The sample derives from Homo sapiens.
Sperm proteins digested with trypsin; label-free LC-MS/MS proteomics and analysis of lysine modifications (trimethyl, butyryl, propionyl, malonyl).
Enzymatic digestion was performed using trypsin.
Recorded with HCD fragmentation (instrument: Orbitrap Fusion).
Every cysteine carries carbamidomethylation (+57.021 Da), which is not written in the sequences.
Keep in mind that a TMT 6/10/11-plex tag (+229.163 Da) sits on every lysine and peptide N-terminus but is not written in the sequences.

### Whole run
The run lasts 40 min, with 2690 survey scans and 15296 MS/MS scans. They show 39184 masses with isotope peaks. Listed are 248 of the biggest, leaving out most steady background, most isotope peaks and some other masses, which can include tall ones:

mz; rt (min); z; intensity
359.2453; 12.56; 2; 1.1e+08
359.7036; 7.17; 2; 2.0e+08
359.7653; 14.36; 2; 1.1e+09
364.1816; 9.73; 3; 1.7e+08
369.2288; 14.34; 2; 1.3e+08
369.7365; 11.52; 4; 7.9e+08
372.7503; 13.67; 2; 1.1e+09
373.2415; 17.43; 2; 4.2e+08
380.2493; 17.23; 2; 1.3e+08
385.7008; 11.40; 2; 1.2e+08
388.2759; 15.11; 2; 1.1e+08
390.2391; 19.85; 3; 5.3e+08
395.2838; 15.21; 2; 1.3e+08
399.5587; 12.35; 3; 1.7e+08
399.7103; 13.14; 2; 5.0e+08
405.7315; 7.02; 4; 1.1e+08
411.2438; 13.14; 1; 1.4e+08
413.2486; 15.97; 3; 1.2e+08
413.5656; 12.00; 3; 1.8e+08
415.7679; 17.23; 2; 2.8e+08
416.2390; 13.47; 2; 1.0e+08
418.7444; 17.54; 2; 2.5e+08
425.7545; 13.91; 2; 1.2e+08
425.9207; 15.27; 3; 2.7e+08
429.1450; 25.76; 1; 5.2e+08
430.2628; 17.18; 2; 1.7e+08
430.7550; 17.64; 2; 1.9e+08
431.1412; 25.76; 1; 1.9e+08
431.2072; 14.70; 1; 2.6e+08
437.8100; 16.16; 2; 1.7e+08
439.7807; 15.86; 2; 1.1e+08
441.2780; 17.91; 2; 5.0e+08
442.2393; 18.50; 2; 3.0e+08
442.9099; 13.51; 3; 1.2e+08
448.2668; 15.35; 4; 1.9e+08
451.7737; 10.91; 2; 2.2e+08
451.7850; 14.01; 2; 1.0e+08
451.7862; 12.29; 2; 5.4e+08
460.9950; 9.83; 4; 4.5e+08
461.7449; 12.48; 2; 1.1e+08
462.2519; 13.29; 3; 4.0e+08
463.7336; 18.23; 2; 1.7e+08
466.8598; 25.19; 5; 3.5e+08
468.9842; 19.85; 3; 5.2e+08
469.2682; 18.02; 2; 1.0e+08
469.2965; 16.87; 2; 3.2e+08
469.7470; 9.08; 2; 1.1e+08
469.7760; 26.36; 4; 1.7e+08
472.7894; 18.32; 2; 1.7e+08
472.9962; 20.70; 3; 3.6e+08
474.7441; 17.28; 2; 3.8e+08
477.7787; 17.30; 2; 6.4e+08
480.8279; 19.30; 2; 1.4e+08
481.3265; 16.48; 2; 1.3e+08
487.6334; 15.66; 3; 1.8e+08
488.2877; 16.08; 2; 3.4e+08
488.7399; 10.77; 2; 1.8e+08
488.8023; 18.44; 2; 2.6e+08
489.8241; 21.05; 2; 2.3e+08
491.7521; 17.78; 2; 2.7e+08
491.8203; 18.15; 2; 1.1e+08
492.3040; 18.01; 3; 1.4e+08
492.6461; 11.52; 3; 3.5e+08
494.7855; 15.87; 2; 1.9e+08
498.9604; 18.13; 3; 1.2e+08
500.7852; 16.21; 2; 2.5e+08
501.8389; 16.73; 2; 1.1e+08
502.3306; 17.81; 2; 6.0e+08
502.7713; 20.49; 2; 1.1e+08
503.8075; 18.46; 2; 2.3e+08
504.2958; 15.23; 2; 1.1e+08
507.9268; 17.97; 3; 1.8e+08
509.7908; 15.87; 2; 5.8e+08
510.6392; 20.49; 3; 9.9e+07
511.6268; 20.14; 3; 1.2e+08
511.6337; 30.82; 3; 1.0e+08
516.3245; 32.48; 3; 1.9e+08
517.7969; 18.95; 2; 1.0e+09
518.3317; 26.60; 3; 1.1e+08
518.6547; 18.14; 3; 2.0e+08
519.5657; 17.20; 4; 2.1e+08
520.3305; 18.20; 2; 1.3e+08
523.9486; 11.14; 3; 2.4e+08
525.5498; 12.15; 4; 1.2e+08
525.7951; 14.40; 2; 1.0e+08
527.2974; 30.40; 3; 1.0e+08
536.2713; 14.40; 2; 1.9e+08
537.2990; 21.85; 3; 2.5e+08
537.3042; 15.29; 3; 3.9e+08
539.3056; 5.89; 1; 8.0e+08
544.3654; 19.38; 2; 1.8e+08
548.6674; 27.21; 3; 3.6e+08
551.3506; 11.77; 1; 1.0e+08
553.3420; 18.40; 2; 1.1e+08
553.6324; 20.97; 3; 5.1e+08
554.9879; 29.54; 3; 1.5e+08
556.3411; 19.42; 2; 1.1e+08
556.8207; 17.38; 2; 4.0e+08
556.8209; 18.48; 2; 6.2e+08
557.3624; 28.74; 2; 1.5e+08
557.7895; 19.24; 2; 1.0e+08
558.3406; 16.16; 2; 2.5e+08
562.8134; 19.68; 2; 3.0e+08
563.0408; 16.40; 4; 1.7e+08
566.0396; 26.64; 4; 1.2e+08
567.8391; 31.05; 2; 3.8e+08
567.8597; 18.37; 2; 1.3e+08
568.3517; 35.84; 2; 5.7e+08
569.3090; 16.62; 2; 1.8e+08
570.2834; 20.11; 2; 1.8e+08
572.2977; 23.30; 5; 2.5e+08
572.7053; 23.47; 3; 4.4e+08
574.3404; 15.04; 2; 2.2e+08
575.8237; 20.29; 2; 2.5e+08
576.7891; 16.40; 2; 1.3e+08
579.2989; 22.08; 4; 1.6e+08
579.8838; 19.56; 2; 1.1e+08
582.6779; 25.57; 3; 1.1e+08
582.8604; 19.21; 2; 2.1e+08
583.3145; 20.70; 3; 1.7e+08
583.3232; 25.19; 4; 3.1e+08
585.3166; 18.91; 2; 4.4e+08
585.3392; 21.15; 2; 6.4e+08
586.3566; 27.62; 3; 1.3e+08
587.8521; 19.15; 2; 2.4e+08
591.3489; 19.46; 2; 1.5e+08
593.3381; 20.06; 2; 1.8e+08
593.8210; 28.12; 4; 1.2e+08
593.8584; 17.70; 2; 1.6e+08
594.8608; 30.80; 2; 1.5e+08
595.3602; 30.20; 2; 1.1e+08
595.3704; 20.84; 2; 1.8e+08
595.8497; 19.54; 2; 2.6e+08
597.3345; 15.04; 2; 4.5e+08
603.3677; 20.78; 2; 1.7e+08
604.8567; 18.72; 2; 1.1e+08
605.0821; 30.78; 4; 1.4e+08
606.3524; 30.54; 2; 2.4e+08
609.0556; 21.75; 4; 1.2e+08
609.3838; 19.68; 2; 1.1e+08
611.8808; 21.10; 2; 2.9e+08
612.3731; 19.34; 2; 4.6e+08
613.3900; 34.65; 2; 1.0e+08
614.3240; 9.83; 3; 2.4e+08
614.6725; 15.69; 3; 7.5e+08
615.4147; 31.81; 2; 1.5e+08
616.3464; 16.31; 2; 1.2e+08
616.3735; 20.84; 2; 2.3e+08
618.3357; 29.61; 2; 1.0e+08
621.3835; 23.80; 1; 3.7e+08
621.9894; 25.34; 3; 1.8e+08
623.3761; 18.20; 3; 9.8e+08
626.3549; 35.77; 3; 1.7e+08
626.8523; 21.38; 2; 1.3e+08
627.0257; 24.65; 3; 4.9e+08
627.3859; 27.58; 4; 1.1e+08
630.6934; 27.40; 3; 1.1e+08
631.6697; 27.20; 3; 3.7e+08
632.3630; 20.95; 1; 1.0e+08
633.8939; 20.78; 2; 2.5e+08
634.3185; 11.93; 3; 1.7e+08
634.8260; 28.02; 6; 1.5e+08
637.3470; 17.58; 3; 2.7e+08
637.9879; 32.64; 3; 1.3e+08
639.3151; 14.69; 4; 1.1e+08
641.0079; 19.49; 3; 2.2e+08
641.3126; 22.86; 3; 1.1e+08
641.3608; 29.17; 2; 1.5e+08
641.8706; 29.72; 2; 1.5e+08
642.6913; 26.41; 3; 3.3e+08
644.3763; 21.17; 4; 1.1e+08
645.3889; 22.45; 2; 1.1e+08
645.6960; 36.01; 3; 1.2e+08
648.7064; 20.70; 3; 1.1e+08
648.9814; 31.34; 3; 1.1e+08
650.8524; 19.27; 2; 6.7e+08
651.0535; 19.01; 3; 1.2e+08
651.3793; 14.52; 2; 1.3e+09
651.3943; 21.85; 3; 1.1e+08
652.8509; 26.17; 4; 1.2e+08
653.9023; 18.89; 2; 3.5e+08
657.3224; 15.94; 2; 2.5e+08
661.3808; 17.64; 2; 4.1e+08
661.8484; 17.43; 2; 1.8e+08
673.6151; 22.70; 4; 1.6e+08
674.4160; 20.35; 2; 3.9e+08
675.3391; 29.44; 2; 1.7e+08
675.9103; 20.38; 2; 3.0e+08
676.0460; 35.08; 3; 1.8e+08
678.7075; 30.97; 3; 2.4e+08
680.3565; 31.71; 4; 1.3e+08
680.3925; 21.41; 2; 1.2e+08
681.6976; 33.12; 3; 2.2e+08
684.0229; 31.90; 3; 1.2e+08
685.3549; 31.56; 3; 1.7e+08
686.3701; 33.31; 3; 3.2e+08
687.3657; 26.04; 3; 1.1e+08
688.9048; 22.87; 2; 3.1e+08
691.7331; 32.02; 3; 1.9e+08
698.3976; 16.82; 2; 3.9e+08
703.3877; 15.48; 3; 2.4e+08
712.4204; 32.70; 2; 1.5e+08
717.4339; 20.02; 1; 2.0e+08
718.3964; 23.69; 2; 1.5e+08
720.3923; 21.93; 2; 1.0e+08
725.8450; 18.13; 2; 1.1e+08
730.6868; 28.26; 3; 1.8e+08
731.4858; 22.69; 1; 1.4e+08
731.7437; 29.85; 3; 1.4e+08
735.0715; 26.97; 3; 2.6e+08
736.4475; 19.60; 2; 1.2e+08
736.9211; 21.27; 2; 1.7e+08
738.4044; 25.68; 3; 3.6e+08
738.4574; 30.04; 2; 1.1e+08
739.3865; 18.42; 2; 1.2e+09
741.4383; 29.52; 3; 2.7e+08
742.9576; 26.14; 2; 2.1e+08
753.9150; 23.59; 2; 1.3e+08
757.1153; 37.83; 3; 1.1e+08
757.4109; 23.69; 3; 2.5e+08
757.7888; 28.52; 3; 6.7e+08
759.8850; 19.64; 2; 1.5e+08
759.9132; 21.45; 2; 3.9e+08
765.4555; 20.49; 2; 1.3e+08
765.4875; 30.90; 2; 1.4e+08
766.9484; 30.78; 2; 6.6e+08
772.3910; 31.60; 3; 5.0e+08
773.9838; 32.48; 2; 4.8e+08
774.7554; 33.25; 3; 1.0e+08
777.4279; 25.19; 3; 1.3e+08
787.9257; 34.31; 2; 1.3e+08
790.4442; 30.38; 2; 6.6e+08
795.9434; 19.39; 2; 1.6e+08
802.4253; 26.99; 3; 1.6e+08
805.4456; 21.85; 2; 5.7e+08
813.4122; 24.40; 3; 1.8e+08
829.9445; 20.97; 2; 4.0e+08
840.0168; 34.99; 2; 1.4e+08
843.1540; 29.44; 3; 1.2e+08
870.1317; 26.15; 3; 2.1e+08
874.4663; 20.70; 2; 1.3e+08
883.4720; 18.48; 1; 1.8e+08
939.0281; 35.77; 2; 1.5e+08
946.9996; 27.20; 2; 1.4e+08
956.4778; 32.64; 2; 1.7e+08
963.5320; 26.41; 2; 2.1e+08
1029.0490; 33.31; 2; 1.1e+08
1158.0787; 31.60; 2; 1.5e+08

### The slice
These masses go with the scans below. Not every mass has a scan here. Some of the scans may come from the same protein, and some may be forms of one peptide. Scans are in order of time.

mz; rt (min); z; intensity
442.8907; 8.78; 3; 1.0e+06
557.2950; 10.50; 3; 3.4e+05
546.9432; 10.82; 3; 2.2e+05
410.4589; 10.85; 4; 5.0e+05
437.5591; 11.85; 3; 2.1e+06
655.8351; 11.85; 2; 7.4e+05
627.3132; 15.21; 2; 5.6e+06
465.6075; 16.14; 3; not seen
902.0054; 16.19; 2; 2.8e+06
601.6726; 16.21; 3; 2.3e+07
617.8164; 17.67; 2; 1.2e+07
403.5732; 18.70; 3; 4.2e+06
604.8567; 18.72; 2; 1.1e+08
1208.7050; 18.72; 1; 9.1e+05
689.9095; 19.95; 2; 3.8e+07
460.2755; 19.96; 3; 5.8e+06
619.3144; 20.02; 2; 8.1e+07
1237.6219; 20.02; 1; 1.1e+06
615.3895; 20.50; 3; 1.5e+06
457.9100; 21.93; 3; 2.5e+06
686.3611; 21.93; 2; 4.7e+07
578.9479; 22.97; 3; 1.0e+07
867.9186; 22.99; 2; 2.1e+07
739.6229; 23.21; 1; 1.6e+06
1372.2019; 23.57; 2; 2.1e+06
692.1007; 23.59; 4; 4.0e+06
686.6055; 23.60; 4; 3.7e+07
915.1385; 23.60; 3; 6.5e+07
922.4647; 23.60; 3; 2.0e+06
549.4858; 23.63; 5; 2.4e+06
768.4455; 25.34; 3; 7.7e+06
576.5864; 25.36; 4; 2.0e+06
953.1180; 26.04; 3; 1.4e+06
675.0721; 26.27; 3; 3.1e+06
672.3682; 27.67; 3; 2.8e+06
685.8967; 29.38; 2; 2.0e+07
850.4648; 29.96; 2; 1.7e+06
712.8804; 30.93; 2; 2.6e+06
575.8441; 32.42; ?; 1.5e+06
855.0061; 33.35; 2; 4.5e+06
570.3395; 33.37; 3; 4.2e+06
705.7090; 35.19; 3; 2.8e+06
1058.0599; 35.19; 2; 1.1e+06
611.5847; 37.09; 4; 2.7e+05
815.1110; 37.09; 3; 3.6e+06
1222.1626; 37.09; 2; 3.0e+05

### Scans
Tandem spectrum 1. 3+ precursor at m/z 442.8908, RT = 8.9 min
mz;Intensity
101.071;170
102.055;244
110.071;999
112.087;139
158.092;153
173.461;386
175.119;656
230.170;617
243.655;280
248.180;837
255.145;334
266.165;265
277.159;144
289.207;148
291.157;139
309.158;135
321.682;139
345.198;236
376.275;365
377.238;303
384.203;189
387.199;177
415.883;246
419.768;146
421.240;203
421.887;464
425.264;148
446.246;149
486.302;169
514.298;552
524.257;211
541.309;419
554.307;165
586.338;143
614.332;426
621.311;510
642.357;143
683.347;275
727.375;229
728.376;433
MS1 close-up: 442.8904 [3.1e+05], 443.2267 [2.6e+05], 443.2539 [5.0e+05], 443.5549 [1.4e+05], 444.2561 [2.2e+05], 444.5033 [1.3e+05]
Ranking:
  FHQPHM[+15.9949]ER (confidence 0.98)
Source protein: Kelch-like protein 10 (KLHL10, Q6JEL2)
Annotation: 101.071 imm. Q, 102.055 imm. E, 110.071 imm. H, 112.087 imm. R-NH3, 158.092 y1-NH3, 175.119 y1, 230.170 cleaved tag, 321.682 b3^2+, 377.238 b1, 387.199 y3-CH4SO, 486.302 a2, 514.298 b2, 524.257 y4-CH4SO, 621.311 y5-CH4SO, 642.357 b3

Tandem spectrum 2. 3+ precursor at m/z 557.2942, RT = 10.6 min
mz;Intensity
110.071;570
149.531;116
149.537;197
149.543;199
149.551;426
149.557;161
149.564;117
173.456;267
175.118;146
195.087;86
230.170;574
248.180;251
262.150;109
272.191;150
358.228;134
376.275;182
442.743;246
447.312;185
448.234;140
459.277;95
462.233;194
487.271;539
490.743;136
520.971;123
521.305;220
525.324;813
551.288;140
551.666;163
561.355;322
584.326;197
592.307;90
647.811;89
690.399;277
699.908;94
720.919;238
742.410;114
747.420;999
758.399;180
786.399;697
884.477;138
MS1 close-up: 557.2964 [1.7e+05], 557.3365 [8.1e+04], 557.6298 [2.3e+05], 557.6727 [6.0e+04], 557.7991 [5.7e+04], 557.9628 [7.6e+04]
Ranking: not identified

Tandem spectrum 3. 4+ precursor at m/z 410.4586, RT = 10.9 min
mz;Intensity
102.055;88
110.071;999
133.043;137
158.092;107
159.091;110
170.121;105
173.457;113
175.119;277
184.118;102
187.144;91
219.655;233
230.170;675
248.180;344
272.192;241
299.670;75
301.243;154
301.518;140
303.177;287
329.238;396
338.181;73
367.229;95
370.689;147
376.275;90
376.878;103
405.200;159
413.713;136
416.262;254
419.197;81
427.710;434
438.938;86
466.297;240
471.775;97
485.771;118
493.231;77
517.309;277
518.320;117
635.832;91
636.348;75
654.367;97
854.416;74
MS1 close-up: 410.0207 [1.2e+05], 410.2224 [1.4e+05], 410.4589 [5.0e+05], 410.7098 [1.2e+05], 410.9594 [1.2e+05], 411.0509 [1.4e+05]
Ranking:
  VHCNNMHTLGAR (confidence 0.99)
Source protein: Epithelial discoidin domain-containing receptor 1 (DDR1, Q08345)
Annotation: 110.071 imm. H, 133.043 imm. C(cam), 158.092 y1-NH3, 175.119 y1, 230.170 cleaved tag, 301.243 a1, 303.177 y3, 329.238 b1, 370.689 b4^2+, 416.262 y4, 419.197 b5-NH3^2+, 427.710 b5^2+, 466.297 b2, 493.231 b6^2+, 517.309 y5, 654.367 y6, 854.416 b5

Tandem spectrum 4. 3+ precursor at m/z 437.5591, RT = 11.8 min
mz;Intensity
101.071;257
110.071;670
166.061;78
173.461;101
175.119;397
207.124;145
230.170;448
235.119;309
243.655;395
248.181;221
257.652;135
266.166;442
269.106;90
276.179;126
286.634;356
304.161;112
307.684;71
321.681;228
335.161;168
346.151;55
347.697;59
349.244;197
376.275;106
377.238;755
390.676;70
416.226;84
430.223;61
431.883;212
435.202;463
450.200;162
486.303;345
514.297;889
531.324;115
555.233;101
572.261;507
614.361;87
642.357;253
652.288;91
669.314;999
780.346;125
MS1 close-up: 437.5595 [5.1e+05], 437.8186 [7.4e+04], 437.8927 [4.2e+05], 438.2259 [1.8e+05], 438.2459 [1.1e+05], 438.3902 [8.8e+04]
Against scan 1, this peptide measures about 16.00 Da lighter. Shared peaks include scan 1's b1, b2, b3, b3^2+ and y1.
Ranking:
  FHQPHMER (confidence 0.99)
Source protein: Kelch-like protein 10 (KLHL10, Q6JEL2)
Annotation: 101.071 imm. Q, 110.071 imm. H, 175.119 y1, 207.124 internal PH-CO, 230.170 cleaved tag, 235.119 internal PH, 257.652 b2^2+, 269.106 internal HM, 286.634 y4^2+, 304.161 y2, 321.681 b3^2+, 335.161 y5^2+, 349.244 a1, 377.238 b1, 390.676 y6-NH3^2+, 430.223 b5-NH3^2+, 431.883 precursor-NH3^3+, 435.202 y3, 486.303 a2, 514.297 b2, 555.233 y4-NH3, 572.261 y4, 614.361 a3, 642.357 b3, 652.288 y5-NH3, 669.314 y5, 780.346 y6-NH3

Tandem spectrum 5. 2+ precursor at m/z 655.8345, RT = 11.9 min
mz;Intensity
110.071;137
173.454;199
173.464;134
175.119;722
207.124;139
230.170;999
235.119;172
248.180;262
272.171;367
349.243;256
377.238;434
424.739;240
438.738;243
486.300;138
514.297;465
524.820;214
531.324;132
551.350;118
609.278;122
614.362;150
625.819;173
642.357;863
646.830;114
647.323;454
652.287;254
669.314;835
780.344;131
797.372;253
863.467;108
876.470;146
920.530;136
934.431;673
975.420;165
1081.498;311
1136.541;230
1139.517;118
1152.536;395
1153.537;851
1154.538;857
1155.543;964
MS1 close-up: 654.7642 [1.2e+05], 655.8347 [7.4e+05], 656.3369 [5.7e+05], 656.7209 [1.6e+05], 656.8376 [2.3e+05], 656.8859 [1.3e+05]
Same neutral mass as scan 4, in a different charge state and at about the same time. Recurring here: that scan's b1, b2, b3, y1 and y5.
Ranking:
  FHQPHMER (confidence 0.99)
Source protein: Kelch-like protein 10 (KLHL10, Q6JEL2)
Annotation: 110.071 imm. H, 175.119 y1, 207.124 internal PH-CO, 230.170 cleaved tag, 235.119 internal PH, 349.243 a1, 377.238 b1, 438.738 b5^2+, 486.300 a2, 514.297 b2, 614.362 a3, 642.357 b3, 646.830 precursor-H2O^2+, 647.323 precursor-NH3^2+, 652.287 y5-NH3, 669.314 y5, 780.344 y6-NH3, 797.372 y6, 876.470 b5, 934.431 y7, 1136.541 b7

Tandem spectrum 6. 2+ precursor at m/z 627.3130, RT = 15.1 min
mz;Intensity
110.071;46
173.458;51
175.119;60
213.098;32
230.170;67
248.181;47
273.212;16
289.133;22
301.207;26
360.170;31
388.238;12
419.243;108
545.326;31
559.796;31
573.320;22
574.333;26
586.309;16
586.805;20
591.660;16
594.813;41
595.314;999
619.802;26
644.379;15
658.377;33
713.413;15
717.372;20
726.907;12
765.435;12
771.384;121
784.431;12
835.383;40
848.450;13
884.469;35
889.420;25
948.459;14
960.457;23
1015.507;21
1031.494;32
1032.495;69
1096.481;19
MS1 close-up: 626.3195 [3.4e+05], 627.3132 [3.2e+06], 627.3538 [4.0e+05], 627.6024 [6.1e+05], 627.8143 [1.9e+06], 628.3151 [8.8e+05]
Ranking:
  ASANM[+15.9949]DLMR (confidence 0.90)
Source protein: Cytosol aminopeptidase (LAP3, P28838)
Annotation: 175.119 y1, 230.170 cleaved tag, 273.212 a1, 289.133 y2-NH3, 301.207 b1, 388.238 b2, 419.243 y3, 545.326 a4, 573.320 b4, 595.314 precursor-CH4SO^2+, 771.384 b6-CH4SO, 835.383 b6, 884.469 b7-CH4SO, 889.420 y8-CH4SO, 948.459 b7, 1015.507 b8-CH4SO

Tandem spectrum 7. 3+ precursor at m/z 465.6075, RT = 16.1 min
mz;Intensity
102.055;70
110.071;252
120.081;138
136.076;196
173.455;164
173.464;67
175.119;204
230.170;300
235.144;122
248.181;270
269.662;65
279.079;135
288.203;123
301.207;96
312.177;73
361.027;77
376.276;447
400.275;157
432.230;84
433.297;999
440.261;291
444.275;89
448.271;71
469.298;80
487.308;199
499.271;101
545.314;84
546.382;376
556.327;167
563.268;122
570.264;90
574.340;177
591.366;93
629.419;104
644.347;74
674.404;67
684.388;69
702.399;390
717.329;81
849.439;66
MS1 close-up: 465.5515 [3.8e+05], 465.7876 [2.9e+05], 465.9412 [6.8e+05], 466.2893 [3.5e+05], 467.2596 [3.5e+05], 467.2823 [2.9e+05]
Ranking:
  AVSSQM[+15.9949]IGK (confidence 0.99)
Source protein: Succinate--CoA ligase [ADP-forming] subunit beta, mitochondrial (SUCLA2, Q9P2R7)
Annotation: 230.170 cleaved tag, 301.207 b1, 376.276 y1, 400.275 b2, 433.297 y2, 444.275 precursor-CH4SO^3+, 469.298 b3-H2O, 487.308 b3, 546.382 y3, 556.327 b4-H2O, 574.340 b4, 629.419 y4-CH4SO, 674.404 a5, 684.388 b5-H2O, 702.399 b5, 849.439 b6

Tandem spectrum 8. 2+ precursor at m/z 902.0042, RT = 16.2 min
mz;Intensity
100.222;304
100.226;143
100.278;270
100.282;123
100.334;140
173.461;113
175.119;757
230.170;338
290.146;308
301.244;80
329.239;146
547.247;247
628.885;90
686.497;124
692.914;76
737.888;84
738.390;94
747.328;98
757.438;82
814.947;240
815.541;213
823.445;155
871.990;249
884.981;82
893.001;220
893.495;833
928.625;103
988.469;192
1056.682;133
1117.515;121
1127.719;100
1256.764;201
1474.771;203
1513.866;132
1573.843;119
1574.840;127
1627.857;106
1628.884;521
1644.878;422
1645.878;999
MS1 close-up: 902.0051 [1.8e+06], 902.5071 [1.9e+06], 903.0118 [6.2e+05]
Ranking:
  VKELQAEQEDR (confidence 0.99)
Source protein: Vigilin (HDLBP, Q00341)
Annotation: 175.119 y1, 230.170 cleaved tag, 290.146 y2, 301.244 a1, 329.239 b1, 547.247 y4, 628.885 b7^2+, 686.497 b2, 692.914 b8^2+, 737.888 y10^2+, 738.390 y10^2+ 13C, 747.328 y6, 757.438 b9^2+, 814.947 b10^2+, 815.541 b3, 893.001 precursor-H2O^2+, 893.495 precursor-NH3^2+, 928.625 b4, 988.469 y8, 1056.682 b5, 1117.515 y9, 1127.719 b6, 1256.764 b7, 1474.771 y10, 1513.866 b9, 1628.884 b10

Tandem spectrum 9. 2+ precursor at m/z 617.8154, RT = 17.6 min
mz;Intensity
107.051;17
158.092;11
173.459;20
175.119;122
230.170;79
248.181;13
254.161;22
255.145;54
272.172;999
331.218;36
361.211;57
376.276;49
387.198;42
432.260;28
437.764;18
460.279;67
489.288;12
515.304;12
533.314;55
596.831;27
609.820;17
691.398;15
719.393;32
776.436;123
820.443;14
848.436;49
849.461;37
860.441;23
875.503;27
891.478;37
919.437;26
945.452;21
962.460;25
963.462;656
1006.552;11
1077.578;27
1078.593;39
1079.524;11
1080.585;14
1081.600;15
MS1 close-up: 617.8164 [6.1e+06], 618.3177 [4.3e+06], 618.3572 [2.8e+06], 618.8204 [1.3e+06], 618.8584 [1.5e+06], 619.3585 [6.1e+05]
Ranking:
  TTTWEDPR (confidence 0.99)
Source protein: E3 ubiquitin-protein ligase NEDD4-like (NEDD4L, Q96PU5) (or a close relative)
Annotation: 158.092 y1-NH3, 175.119 y1, 230.170 cleaved tag, 254.161 y2-H2O, 255.145 y2-NH3, 272.172 y2, 331.218 b1, 387.198 y3, 515.304 b3-H2O, 533.314 b3, 691.398 a4, 719.393 b4, 820.443 a5, 848.436 b5, 945.452 b6-H2O, 963.462 b6

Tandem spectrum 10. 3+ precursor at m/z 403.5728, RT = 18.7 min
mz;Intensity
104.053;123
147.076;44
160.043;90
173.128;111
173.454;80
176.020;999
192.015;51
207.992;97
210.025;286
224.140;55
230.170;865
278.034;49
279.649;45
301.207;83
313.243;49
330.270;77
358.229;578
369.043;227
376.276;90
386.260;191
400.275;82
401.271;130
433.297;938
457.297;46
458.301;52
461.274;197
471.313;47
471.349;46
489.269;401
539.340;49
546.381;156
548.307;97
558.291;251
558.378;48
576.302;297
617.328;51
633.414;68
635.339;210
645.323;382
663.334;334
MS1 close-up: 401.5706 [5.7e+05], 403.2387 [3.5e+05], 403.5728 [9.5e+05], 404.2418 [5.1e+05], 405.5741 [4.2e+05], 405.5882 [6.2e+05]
Ranking:
  AGMSSLKG (confidence 0.99)
Source protein: T-complex protein 1 subunit zeta (CCT6A, P40227)
Annotation: 104.053 imm. M, 230.170 cleaved tag, 301.207 b1, 358.229 b2, 433.297 y2, 461.274 a3, 471.349 internal LK, 489.269 b3, 546.381 y3, 548.307 a4, 558.291 b4-H2O, 558.378 internal SLK, 576.302 b4, 633.414 y4, 635.339 a5, 645.323 b5-H2O, 663.334 b5

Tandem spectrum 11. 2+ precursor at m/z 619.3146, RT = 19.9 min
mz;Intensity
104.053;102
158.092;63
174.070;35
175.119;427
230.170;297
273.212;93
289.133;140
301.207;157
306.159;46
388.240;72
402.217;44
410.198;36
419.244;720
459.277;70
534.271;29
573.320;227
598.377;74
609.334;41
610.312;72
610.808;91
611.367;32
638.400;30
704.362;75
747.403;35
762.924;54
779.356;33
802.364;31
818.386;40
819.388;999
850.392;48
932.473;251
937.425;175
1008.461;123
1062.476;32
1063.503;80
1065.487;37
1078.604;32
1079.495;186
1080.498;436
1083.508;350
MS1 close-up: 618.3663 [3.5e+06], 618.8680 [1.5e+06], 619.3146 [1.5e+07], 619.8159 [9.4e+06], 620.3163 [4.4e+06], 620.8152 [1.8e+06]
Relative to scan 6, this peptide measures about 16.00 Da lighter. Recurring here: scan 6's b1, b2, b4, y1 and y3. Shifted by that mass: scan 6's b6 to 819.388, b7 to 932.473.
Ranking:
  ASANMDLMR (confidence 0.99)
Source protein: Cytosol aminopeptidase (LAP3, P28838)
Annotation: 104.053 imm. M, 158.092 y1-NH3, 175.119 y1, 230.170 cleaved tag, 273.212 a1, 289.133 y2-NH3, 301.207 b1, 306.159 y2, 388.240 b2, 402.217 y3-NH3, 419.244 y3, 459.277 b3, 534.271 y4, 573.320 b4, 610.312 precursor-H2O^2+, 610.808 precursor-NH3^2+, 704.362 b5, 779.356 y6, 802.364 b6-NH3, 819.388 b6, 850.392 y7, 932.473 b7, 937.425 y8, 1063.503 b8

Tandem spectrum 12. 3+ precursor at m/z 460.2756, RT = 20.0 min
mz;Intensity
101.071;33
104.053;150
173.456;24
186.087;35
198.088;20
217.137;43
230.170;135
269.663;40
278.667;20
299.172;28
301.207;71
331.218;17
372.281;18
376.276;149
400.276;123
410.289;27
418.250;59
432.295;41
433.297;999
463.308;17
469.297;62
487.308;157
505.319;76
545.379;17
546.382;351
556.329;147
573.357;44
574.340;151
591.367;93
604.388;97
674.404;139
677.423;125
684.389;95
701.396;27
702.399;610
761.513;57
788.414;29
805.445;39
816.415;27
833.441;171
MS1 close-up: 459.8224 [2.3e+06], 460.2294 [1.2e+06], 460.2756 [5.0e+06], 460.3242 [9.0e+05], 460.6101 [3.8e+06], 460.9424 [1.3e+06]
Against scan 7, this peptide measures about 16.00 Da lighter. The peaks in common include scan 7's b1, b2, b3, b4, b5, y1, y2 and y3. Shifted by that mass: scan 7's b6 to 833.441.
Ranking:
  AVSSQMIGK (confidence 0.99)
Source protein: Succinate--CoA ligase [ADP-forming] subunit beta, mitochondrial (SUCLA2, Q9P2R7)
Annotation: 101.071 imm. Q, 104.053 imm. M, 230.170 cleaved tag, 301.207 b1, 372.281 a2, 376.276 y1, 400.276 b2, 433.297 y2, 469.297 b3-H2O, 487.308 b3, 546.382 y3, 556.329 b4-H2O, 574.340 b4, 674.404 a5, 677.423 y4, 684.389 b5-H2O, 702.399 b5, 805.445 a6, 816.415 b6-NH3, 833.441 b6

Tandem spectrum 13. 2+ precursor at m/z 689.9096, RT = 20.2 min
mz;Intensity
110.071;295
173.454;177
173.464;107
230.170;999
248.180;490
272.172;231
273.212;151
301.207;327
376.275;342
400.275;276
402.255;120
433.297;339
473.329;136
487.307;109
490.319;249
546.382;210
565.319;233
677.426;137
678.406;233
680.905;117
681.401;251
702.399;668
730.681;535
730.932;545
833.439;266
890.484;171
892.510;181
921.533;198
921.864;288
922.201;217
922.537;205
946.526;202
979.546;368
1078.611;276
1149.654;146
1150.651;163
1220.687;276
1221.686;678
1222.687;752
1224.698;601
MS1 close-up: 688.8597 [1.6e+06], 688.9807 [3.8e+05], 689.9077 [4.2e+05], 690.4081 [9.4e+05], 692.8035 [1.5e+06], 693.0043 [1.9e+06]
The same neutral mass as scan 12, in a different charge state and at about the same time. Shared peaks include scan 12's b2, b3, b5, b6, y1, y2, y3 and y4.
Ranking:
  AVSSQMIGK (confidence 0.99)
Source protein: Succinate--CoA ligase [ADP-forming] subunit beta, mitochondrial (SUCLA2, Q9P2R7)
Annotation: 230.170 cleaved tag, 273.212 a1, 301.207 b1, 376.275 y1, 400.275 b2, 433.297 y2, 487.307 b3, 546.382 y3, 677.426 y4, 680.905 precursor-H2O^2+, 681.401 precursor-NH3^2+, 702.399 b5, 833.439 b6, 892.510 y6, 946.526 b7, 979.546 y7, 1078.611 y8

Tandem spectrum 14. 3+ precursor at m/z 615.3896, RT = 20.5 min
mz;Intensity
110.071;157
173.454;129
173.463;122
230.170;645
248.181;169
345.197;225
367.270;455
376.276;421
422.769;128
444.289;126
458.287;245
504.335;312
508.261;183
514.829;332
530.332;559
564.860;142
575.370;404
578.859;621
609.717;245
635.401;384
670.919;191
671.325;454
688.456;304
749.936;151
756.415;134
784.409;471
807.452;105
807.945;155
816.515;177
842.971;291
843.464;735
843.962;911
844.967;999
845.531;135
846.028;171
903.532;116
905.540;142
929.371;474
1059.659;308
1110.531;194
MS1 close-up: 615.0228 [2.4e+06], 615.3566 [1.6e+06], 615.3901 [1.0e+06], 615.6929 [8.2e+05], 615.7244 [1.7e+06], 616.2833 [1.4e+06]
Ranking:
  KEQALQLAQK (confidence 0.99)
Source protein: Succinate--CoA ligase [ADP-forming] subunit beta, mitochondrial (SUCLA2, Q9P2R7)
Annotation: 230.170 cleaved tag, 376.276 y1, 422.769 b3^2+, 458.287 b4^2+, 504.335 y2, 514.829 b5^2+, 575.370 y3, 578.859 b6^2+, 609.717 precursor-NH3^3+, 635.401 b7^2+, 670.919 b8^2+, 688.456 y4, 816.515 y5
Probable second peptide in the scan: DYYIPNDKK [z=3] - 508.261 b2, 671.325 b3, 784.409 b4, 1059.659 y5, 1110.531 b7

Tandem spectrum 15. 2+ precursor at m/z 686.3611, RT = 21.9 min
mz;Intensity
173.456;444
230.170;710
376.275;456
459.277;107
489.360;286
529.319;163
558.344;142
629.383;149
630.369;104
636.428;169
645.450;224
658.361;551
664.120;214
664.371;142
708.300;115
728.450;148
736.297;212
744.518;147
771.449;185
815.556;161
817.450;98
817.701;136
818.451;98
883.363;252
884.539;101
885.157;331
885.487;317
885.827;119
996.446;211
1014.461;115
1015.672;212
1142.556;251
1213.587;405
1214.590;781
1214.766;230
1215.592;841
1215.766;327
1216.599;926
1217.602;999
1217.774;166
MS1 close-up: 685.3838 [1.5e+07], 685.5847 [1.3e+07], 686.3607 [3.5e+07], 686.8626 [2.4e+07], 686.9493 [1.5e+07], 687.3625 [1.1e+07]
Ranking:
  GCCEFLK (confidence 0.90)
Source protein: Kelch-like protein 10 (KLHL10, Q6JEL2)
Annotation: 230.170 cleaved tag, 376.275 y1, 489.360 y2, 636.428 y3, 708.300 a4, 736.297 b4, 883.363 b5, 996.446 b6

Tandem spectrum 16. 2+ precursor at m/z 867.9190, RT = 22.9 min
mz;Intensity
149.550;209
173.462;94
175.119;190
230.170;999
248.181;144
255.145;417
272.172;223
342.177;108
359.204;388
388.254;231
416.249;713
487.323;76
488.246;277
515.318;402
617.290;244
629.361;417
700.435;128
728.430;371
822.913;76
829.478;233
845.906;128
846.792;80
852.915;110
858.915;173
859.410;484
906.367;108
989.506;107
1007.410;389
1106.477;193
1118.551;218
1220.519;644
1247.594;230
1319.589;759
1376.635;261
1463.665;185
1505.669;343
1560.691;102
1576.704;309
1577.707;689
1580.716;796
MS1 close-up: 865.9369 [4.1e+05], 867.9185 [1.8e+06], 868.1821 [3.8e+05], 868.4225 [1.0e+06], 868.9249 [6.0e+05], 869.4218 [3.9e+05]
Ranking:
  WVNVTCEEESPR (confidence 0.99)
Source protein: Kelch-like protein 10 (KLHL10, Q6JEL2)
Annotation: 175.119 y1, 230.170 cleaved tag, 255.145 y2-NH3, 272.172 y2, 342.177 y3-NH3, 359.204 y3, 388.254 a1, 416.249 b1, 487.323 a2, 488.246 y4, 515.318 b2, 617.290 y5, 629.361 b3, 700.435 a4, 728.430 b4, 829.478 b5, 858.915 precursor-H2O^2+, 859.410 precursor-NH3^2+, 906.367 y7, 989.506 b6, 1007.410 y8, 1106.477 y9, 1118.551 b7, 1220.519 y10, 1247.594 b8, 1319.589 y11, 1376.635 b9, 1463.665 b10

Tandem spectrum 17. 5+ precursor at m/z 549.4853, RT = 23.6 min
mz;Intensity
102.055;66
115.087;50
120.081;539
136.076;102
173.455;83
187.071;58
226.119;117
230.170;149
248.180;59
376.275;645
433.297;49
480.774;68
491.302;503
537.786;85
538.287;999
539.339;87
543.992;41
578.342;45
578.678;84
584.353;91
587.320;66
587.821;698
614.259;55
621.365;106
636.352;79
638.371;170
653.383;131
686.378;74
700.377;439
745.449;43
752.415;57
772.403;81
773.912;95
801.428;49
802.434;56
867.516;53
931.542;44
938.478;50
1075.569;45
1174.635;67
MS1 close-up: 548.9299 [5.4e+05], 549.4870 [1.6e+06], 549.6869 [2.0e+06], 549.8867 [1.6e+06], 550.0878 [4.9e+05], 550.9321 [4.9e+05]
Ranking:
  EKEDDVPQFTSAGENFDK (confidence 0.99)
Source protein: Cytosol aminopeptidase (LAP3, P28838)
Annotation: 102.055 imm. E, 120.081 imm. F, 187.071 internal GE, 226.119 internal PQ, 230.170 cleaved tag, 376.275 y1, 480.774 b4^2+, 491.302 y2, 538.287 b5^2+, 587.821 b6^2+, 636.352 b7^2+, 638.371 y3, 700.377 b8^2+, 752.415 y4, 773.912 b9^2+, 938.478 y6, 1075.569 b5, 1174.635 b6

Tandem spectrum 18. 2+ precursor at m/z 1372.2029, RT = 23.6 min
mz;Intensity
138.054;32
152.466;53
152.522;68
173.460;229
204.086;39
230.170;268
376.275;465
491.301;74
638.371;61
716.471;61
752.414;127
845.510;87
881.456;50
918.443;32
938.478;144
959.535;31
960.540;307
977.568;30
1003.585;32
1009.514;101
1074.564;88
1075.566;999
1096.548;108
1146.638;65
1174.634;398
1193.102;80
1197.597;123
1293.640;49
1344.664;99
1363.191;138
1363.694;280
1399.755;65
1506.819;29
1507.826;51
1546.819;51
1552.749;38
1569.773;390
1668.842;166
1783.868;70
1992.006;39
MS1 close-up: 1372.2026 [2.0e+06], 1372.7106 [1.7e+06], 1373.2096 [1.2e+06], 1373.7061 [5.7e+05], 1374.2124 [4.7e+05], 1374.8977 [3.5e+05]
The same neutral mass as scan 17, in a different charge state and at about the same time. Recurring here: that scan's b5, b6, y1, y2, y3, y4 and y6.
Ranking:
  EKEDDVPQFTSAGENFDK (confidence 0.99)
Source protein: Cytosol aminopeptidase (LAP3, P28838)
Annotation: 230.170 cleaved tag, 376.275 y1, 491.301 y2, 638.371 y3, 716.471 b2, 752.414 y4, 845.510 b3, 881.456 y5, 938.478 y6, 960.540 b4, 1009.514 y7, 1075.566 b5, 1096.548 y8, 1146.638 a6, 1174.634 b6, 1193.102 y17^2+, 1197.597 y9, 1344.664 y10, 1363.191 precursor-H2O^2+, 1363.694 precursor-NH3^2+, 1399.755 b8, 1546.819 b9, 1552.749 y12-NH3, 1569.773 y12, 1668.842 y13, 1783.868 y14, 1992.006 b14

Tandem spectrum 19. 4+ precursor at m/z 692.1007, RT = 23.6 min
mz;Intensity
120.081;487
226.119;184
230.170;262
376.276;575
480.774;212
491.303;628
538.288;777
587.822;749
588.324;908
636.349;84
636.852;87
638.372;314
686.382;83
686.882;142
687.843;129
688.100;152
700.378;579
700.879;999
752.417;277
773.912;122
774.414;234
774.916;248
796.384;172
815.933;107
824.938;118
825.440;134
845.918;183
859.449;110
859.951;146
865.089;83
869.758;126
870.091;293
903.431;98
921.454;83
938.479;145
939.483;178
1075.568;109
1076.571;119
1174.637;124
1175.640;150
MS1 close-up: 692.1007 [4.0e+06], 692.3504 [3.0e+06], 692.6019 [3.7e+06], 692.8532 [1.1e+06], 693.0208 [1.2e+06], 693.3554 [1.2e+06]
Compared with scan 18, this peptide measures about 21.98 Da heavier. Shared peaks include scan 18's b5, b6, y1, y2, y3 and y4. Shifted by that mass: scan 18's y5 to 903.431.
Ranking:
  EKEDDVPQFTSAGENFDK + a sodium ion in place of a proton (+21.982 Da) (site open) (confidence 0.90)
Source protein: Cytosol aminopeptidase (LAP3, P28838)
Annotation: 120.081 imm. F, 226.119 internal PQ, 230.170 cleaved tag, 376.276 y1, 480.774 b4^2+, 491.303 y2, 538.288 b5^2+, 587.822 b6^2+, 588.324 b6^2+ 13C, 636.349 b7^2+, 636.852 b7^2+ 13C, 638.372 y3, 687.843 precursor-NH3^4+, 700.378 b8^2+, 752.417 y4, 773.912 b9^2+, 796.384 y12^2+, 845.918 y13^2+, 903.431 y5, 1075.568 b5, 1076.571 b5 13C, 1174.637 b6, 1175.640 b6 13C

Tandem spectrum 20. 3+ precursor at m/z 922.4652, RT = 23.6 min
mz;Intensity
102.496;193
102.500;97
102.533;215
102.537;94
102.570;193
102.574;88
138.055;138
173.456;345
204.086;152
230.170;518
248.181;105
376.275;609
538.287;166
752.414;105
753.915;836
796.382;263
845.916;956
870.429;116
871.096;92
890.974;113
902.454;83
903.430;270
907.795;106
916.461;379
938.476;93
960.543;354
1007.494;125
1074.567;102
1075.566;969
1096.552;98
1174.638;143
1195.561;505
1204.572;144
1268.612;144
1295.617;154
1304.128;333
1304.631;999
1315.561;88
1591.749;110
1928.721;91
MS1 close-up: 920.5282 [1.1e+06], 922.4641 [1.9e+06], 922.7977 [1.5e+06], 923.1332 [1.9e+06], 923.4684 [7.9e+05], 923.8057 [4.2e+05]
The same neutral mass and time as scan 19, whose b5, b5^2+, b6, y4, y5, y12^2+ and y13^2+ are here too. So it is probably the same peptide, though this scan can't settle it alone.
Ranking: none found

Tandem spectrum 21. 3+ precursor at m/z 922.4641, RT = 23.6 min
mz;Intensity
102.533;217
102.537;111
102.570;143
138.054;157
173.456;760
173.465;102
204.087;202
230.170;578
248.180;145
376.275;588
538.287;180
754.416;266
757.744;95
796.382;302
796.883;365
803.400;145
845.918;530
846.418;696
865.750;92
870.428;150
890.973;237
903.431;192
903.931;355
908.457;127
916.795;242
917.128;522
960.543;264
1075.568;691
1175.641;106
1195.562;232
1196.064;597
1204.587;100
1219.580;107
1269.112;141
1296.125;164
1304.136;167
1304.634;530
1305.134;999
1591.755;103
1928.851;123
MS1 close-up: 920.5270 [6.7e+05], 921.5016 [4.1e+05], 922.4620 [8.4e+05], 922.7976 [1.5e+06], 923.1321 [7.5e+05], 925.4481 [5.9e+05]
Ranking:
  EKEDDVPQFTSAGENFDK with a sodium ion in place of a proton (+21.982 Da) (unlocalised) (confidence 0.40)
Source protein: Cytosol aminopeptidase (LAP3, P28838), if the peptide is right
Annotation: 230.170 cleaved tag, 376.275 y1, 538.287 b5^2+, 796.382 y12^2+, 796.883 y12^2+ 13C, 845.918 y13^2+, 846.418 y13^2+ 13C, 903.431 y5, 916.795 precursor-NH3^3+, 917.128 precursor-NH3^3+ 13C, 960.543 b4, 1075.568 b5, 1195.562 b17^2+, 1196.064 b17^2+ 13C, 1219.580 y9, 1591.755 y12

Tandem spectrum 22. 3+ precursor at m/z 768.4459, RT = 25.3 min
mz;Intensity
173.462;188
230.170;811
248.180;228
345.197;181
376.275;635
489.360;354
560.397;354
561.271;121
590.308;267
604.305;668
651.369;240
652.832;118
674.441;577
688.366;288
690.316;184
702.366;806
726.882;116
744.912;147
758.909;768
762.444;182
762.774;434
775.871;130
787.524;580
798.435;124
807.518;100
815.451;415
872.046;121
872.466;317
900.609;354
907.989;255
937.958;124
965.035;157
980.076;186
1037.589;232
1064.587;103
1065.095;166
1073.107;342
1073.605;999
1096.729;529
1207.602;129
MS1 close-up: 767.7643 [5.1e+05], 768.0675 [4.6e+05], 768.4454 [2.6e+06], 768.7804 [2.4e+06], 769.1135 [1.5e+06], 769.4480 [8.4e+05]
Ranking:
  DSEECKPVIINALK (confidence 0.99)
Source protein: Kelch-like protein 10 (KLHL10, Q6JEL2)
Annotation: 230.170 cleaved tag, 345.197 b1, 376.275 y1, 489.360 y2, 560.397 y3, 561.271 b3, 604.305 b6^2+, 652.832 b7^2+, 674.441 y4, 690.316 b4, 702.366 b8^2+, 758.909 b9^2+, 762.444 precursor-H2O^3+, 762.774 precursor-NH3^3+, 787.524 y5, 807.518 y10^2+, 815.451 b10^2+, 872.466 b11^2+, 900.609 y6, 907.989 b12^2+, 980.076 y13^2+, 1096.729 y8, 1207.602 b6

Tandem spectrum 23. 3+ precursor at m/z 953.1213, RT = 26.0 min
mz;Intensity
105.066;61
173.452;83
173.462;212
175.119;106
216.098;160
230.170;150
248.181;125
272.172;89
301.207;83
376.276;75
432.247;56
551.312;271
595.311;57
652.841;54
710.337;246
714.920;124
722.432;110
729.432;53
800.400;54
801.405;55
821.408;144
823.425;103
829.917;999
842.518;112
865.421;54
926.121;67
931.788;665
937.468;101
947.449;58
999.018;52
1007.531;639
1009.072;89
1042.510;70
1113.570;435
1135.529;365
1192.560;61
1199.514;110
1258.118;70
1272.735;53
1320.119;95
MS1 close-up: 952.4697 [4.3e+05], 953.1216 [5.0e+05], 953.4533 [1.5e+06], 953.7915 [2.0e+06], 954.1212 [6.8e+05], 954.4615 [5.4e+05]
Ranking:
  AMYDLNM[+15.9949]N[+0.9840]GPSNSDFTNPLTRPR (confidence 0.90)
Source protein: Kelch-like protein 10 (KLHL10, Q6JEL2)
Annotation: 175.119 y1, 230.170 cleaved tag, 272.172 y2, 301.207 b1, 432.247 b2, 551.312 y9^2+, 595.311 b3, 710.337 b4, 722.432 y6-NH3, 801.405 y14^2+, 821.408 y15-NH3^2+, 823.425 b5, 829.917 y15^2+, 931.788 precursor-CH4SO^3+, 937.468 b6, 947.449 precursor-NH3^3+, 1135.529 b8-CH4SO

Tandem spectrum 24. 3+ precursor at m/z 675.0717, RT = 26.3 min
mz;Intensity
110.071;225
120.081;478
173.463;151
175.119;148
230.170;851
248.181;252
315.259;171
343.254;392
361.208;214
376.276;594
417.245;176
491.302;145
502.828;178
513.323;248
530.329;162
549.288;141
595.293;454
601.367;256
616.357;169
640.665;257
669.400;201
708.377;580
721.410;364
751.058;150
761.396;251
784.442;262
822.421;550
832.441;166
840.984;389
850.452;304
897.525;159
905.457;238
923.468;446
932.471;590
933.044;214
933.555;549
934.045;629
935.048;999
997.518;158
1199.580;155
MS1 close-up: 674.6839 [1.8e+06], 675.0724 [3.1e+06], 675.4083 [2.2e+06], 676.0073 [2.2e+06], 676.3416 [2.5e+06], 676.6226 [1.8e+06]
Ranking:
  IITEGFEAAKEK (confidence 0.90)
Source protein: T-complex protein 1 subunit zeta (CCT6A, P40227)
Annotation: 120.081 imm. F, 230.170 cleaved tag, 315.259 a1, 343.254 b1, 376.276 y1, 502.828 y5^2+, 669.400 y8^2+, 784.442 y10^2+, 840.984 y11^2+

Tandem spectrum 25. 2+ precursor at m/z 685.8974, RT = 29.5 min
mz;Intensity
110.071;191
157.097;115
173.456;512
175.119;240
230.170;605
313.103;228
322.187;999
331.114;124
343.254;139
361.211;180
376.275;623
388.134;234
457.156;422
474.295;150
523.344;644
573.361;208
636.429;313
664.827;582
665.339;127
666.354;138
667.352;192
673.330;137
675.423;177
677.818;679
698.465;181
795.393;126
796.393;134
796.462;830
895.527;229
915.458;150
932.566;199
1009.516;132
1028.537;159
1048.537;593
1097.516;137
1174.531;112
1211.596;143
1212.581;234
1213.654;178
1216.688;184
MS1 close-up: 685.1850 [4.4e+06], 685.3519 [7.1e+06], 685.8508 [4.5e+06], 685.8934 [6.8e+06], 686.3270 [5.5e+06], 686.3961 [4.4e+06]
Ranking:
  LIIEYAYTR (confidence 0.90)
Source protein: Kelch-like protein 10 (KLHL10, Q6JEL2)
Annotation: 175.119 y1, 230.170 cleaved tag, 343.254 b1, 673.330 y5, 698.465 b4, 915.458 y7, 932.566 b6, 1028.537 y8

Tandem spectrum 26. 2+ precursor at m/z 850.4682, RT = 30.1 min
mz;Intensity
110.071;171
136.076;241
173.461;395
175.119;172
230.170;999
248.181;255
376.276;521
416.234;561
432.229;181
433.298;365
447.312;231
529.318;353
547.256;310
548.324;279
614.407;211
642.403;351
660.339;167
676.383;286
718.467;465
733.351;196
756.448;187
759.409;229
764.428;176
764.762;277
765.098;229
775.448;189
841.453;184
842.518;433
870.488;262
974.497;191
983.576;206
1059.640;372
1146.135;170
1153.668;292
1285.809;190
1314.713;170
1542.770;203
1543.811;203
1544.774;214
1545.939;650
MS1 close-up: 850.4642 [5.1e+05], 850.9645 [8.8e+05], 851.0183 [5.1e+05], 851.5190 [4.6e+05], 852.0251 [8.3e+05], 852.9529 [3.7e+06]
Ranking:
  SDDSVIQLLNPNR (confidence 0.90)
Source protein: Cell adhesion molecule 1 (CADM1, Q9BY67)
Annotation: 175.119 y1, 230.170 cleaved tag, 432.229 b2, 547.256 b3, 733.351 b5, 841.453 precursor-H2O^2+, 974.497 b7, 1153.668 y10, 1314.713 b10
Probable second peptide in the scan: ADLINNLGTIAK [z=2] - 376.276 y1, 416.234 b2, 447.312 y2, 529.318 b3, 642.403 b4, 718.467 y5, 756.448 b5, 870.488 b6, 983.576 b7, 1059.640 y8, 1285.809 y10

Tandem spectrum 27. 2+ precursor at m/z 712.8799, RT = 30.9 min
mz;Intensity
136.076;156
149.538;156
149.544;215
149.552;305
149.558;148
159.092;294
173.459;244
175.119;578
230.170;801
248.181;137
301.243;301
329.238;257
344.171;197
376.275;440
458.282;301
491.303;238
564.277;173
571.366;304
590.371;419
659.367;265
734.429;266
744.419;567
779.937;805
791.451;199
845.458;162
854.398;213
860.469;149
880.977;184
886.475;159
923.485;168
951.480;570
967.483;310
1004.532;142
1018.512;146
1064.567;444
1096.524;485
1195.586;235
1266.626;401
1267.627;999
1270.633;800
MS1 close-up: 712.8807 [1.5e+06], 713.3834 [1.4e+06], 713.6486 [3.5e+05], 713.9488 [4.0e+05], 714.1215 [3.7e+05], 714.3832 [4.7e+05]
Ranking:
  VELYGCLWR (confidence 0.99)
Source protein: Epithelial discoidin domain-containing receptor 1 (DDR1, Q08345)
Annotation: 136.076 imm. Y, 159.092 imm. W, 175.119 y1, 230.170 cleaved tag, 301.243 a1, 329.238 b1, 344.171 y2-NH3, 458.282 b2, 571.366 b3, 734.429 b4, 791.451 b5, 854.398 y6, 923.485 a6, 951.480 b6, 967.483 y7, 1064.567 b7, 1096.524 y8

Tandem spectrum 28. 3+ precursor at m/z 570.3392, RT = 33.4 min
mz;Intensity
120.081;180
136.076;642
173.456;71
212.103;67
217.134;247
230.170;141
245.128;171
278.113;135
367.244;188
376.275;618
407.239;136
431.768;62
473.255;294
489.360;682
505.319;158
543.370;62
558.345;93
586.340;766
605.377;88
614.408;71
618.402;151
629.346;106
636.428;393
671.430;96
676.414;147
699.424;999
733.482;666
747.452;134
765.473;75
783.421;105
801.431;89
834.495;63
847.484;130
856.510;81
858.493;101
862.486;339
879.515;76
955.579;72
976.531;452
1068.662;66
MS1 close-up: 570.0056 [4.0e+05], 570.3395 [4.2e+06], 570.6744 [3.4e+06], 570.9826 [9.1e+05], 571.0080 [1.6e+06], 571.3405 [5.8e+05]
Ranking:
  DQLLYNPFLK (confidence 0.99)
Source protein: Polypeptide N-acetylgalactosaminyltransferase 3 (GALNT3, Q14435)
Annotation: 120.081 imm. F, 136.076 imm. Y, 212.103 internal NP, 217.134 internal PF-CO, 230.170 cleaved tag, 245.128 internal PF, 278.113 internal YN, 367.244 y4^2+, 376.275 y1, 473.255 b2, 489.360 y2, 558.345 a3, 586.340 b3, 636.428 y3, 671.430 a4, 699.424 b4, 733.482 y4, 834.495 a5, 862.486 b5, 976.531 b6
Probable second peptide in the scan: NEGVATYAAAVLFR [z=3] - 605.377 y5, 629.346 b4, 676.414 y6, 747.452 y7, 801.431 b6

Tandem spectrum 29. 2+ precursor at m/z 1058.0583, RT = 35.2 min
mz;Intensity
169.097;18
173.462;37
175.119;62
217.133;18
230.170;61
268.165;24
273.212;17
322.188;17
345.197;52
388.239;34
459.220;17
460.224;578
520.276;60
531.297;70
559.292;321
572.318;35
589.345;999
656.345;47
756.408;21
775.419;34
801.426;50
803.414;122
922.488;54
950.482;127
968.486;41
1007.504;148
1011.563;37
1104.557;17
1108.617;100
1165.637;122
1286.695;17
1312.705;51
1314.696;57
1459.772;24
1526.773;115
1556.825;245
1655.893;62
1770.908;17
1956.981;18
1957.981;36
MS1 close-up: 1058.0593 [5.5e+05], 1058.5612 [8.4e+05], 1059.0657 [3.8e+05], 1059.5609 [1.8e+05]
Ranking:
  DDVPFFGPPLPDPAVFR (confidence 0.99)
Source protein: Rap1 GTPase-activating protein 1 (RAP1GAP, P47736)
Annotation: 169.097 internal PA, 175.119 y1, 230.170 cleaved tag, 268.165 internal PAV, 322.188 y2, 345.197 b1, 460.224 b2, 520.276 internal PPLPD, 531.297 a3, 559.292 b3, 572.318 y5-NH3, 589.345 y5, 656.345 b4, 775.419 a5, 801.426 y7, 803.414 b5, 922.488 a6, 950.482 b6, 1007.504 b7, 1011.563 y9, 1104.557 b8, 1108.617 y10, 1165.637 y11, 1286.695 a10, 1312.705 y12, 1314.696 b10, 1459.772 y13, 1526.773 b12, 1556.825 y14, 1655.893 y15, 1770.908 y16

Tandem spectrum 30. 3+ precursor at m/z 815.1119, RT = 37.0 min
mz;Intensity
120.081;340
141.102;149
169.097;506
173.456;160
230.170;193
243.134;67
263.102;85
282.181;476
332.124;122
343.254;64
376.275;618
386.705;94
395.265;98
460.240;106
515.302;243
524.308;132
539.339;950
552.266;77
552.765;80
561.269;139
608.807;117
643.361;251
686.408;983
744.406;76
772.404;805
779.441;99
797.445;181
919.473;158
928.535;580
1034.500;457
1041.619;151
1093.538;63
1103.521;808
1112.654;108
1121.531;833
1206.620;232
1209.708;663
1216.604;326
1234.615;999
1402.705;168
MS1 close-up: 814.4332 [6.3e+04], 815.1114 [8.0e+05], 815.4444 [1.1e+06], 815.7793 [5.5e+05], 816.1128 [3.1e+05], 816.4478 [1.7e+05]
Ranking:
  IGDQEFDSLPALLEFYK (confidence 0.99)
Source protein: Adapter molecule crk (CRK, P46108)
Annotation: 120.081 imm. F, 141.102 internal PA-CO, 169.097 internal PA, 230.170 cleaved tag, 243.134 internal LE, 263.102 internal FD, 282.181 internal LPA, 343.254 b1, 376.275 y1, 395.265 internal LPAL, 515.302 b3, 524.308 internal PALLE, 539.339 y2, 643.361 b4, 686.408 y3, 744.406 a5, 772.404 b5, 797.445 y4-H2O, 919.473 b6, 928.535 y5, 1034.500 b7, 1041.619 y6, 1093.538 a8, 1103.521 b8-H2O, 1112.654 y7, 1121.531 b8, 1206.620 a9, 1209.708 y8, 1216.604 b9-H2O, 1234.615 b9, 1402.705 b11

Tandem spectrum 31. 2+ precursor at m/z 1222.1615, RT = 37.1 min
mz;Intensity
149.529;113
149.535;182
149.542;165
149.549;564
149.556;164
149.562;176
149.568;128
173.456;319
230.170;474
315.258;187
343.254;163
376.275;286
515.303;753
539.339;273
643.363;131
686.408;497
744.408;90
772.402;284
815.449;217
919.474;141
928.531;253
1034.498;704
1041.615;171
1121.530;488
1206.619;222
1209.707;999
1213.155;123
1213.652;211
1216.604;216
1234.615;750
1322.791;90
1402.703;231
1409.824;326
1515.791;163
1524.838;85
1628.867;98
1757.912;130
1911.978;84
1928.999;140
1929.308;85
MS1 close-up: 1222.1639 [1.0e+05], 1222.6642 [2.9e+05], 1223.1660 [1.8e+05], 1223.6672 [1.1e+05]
The same neutral mass as scan 30, at another charge and at about the same time. The peaks in common include that scan's b9, b11, y1, y2, y3, y5, y6 and y8.
Ranking:
  IGDQEFDSLPALLEFYK (confidence 0.99)
Source protein: Adapter molecule crk (CRK, P46108)
Annotation: 230.170 cleaved tag, 315.258 a1, 343.254 b1, 376.275 y1, 515.303 b3, 539.339 y2, 643.363 b4, 686.408 y3, 744.408 a5, 772.402 b5, 815.449 y4, 919.474 b6, 928.531 y5, 1034.498 b7, 1041.615 y6, 1121.530 b8, 1206.619 a9, 1209.707 y8, 1213.155 precursor-H2O^2+, 1213.652 precursor-NH3^2+, 1216.604 b9-H2O, 1234.615 b9, 1322.791 y9, 1402.703 b11, 1409.824 y10, 1515.791 b12, 1524.838 y11, 1628.867 b13, 1757.912 b14, 1911.978 y14-NH3

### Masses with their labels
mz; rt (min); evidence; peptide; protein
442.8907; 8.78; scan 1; FHQPHM[+15.9949]ER; KLHL10
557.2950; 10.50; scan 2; not assigned; -
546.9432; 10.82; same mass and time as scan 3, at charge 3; VHCNNMHTLGAR; DDR1
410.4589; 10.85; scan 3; VHCNNMHTLGAR; DDR1
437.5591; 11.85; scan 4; FHQPHMER; KLHL10
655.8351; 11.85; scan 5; FHQPHMER; KLHL10
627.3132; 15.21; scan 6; ASANM[+15.9949]DLMR; LAP3
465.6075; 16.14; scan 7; AVSSQM[+15.9949]IGK; SUCLA2
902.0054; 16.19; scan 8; VKELQAEQEDR; HDLBP
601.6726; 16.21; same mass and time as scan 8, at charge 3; VKELQAEQEDR; HDLBP
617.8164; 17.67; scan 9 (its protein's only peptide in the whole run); TTTWEDPR; NEDD4L (or a close relative) (rests on one peptide)
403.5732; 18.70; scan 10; AGMSSLKG; CCT6A
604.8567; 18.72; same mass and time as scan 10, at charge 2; AGMSSLKG; CCT6A
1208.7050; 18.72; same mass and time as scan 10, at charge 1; AGMSSLKG; CCT6A
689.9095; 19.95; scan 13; AVSSQMIGK; SUCLA2
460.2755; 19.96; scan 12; AVSSQMIGK; SUCLA2
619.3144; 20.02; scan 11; ASANMDLMR; LAP3
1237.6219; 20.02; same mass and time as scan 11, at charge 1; ASANMDLMR; LAP3
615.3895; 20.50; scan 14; KEQALQLAQK; SUCLA2
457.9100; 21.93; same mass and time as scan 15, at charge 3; GCCEFLK; KLHL10
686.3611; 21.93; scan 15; GCCEFLK; KLHL10
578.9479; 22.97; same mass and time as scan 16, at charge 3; WVNVTCEEESPR; KLHL10
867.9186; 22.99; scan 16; WVNVTCEEESPR; KLHL10
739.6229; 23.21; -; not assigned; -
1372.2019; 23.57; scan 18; EKEDDVPQFTSAGENFDK; LAP3
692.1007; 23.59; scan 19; EKEDDVPQFTSAGENFDK plus a sodium ion in place of a proton (+21.982 Da), site not determined; LAP3
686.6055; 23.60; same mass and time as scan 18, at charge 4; EKEDDVPQFTSAGENFDK; LAP3
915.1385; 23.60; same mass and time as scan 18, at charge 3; EKEDDVPQFTSAGENFDK; LAP3
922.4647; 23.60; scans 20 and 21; EKEDDVPQFTSAGENFDK with a sodium ion in place of a proton (+21.982 Da) (unlocalised) (only a guess); LAP3, if the peptide is right
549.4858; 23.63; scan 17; EKEDDVPQFTSAGENFDK; LAP3
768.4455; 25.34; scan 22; DSEECKPVIINALK; KLHL10
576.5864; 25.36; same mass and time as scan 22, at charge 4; DSEECKPVIINALK; KLHL10
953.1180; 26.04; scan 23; AMYDLNM[+15.9949]N[+0.9840]GPSNSDFTNPLTRPR; KLHL10
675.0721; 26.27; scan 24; IITEGFEAAKEK; CCT6A
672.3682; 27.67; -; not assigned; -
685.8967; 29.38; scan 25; LIIEYAYTR; KLHL10
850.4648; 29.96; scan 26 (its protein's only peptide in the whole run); SDDSVIQLLNPNR; CADM1 (rests on one peptide)
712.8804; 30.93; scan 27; VELYGCLWR; DDR1
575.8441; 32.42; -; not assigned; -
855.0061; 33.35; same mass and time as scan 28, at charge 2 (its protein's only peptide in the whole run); DQLLYNPFLK; GALNT3 (rests on one peptide)
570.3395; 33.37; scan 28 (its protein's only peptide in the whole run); DQLLYNPFLK; GALNT3 (rests on one peptide)
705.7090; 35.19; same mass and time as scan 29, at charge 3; DDVPFFGPPLPDPAVFR; RAP1GAP
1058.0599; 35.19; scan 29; DDVPFFGPPLPDPAVFR; RAP1GAP
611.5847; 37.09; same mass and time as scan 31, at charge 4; IGDQEFDSLPALLEFYK; CRK
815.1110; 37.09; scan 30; IGDQEFDSLPALLEFYK; CRK
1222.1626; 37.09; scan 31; IGDQEFDSLPALLEFYK; CRK

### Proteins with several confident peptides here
- Scans 1, 4, 5, 15, 16, 22, 23 and 25: 6 peptides of Kelch-like protein 10 (KLHL10, Q6JEL2). These scans cover residues 12-19, 92-100, 127-133, 251-287 and 318-329 of its 608 residues.
- Scans 3 and 27: 2 peptides of Epithelial discoidin domain-containing receptor 1 (DDR1, Q08345). These scans cover residues 180-188 and 285-296 of its 913 residues.
- Scans 6, 11, 17, 18 and 19: 2 peptides of Cytosol aminopeptidase (LAP3, P28838). These scans cover residues 44-61 and 295-303 of its 519 residues. Scan 21 may belong here too.
- Scans 7, 12, 13 and 14: 2 peptides of Succinate--CoA ligase [ADP-forming] subunit beta, mitochondrial (SUCLA2, Q9P2R7). These scans cover residues 130-138 and 216-225 of its 463 residues.
- Scans 10 and 24: 2 peptides of T-complex protein 1 subunit zeta (CCT6A, P40227). These scans cover residues 118-129 and 524-531 of its 531 residues.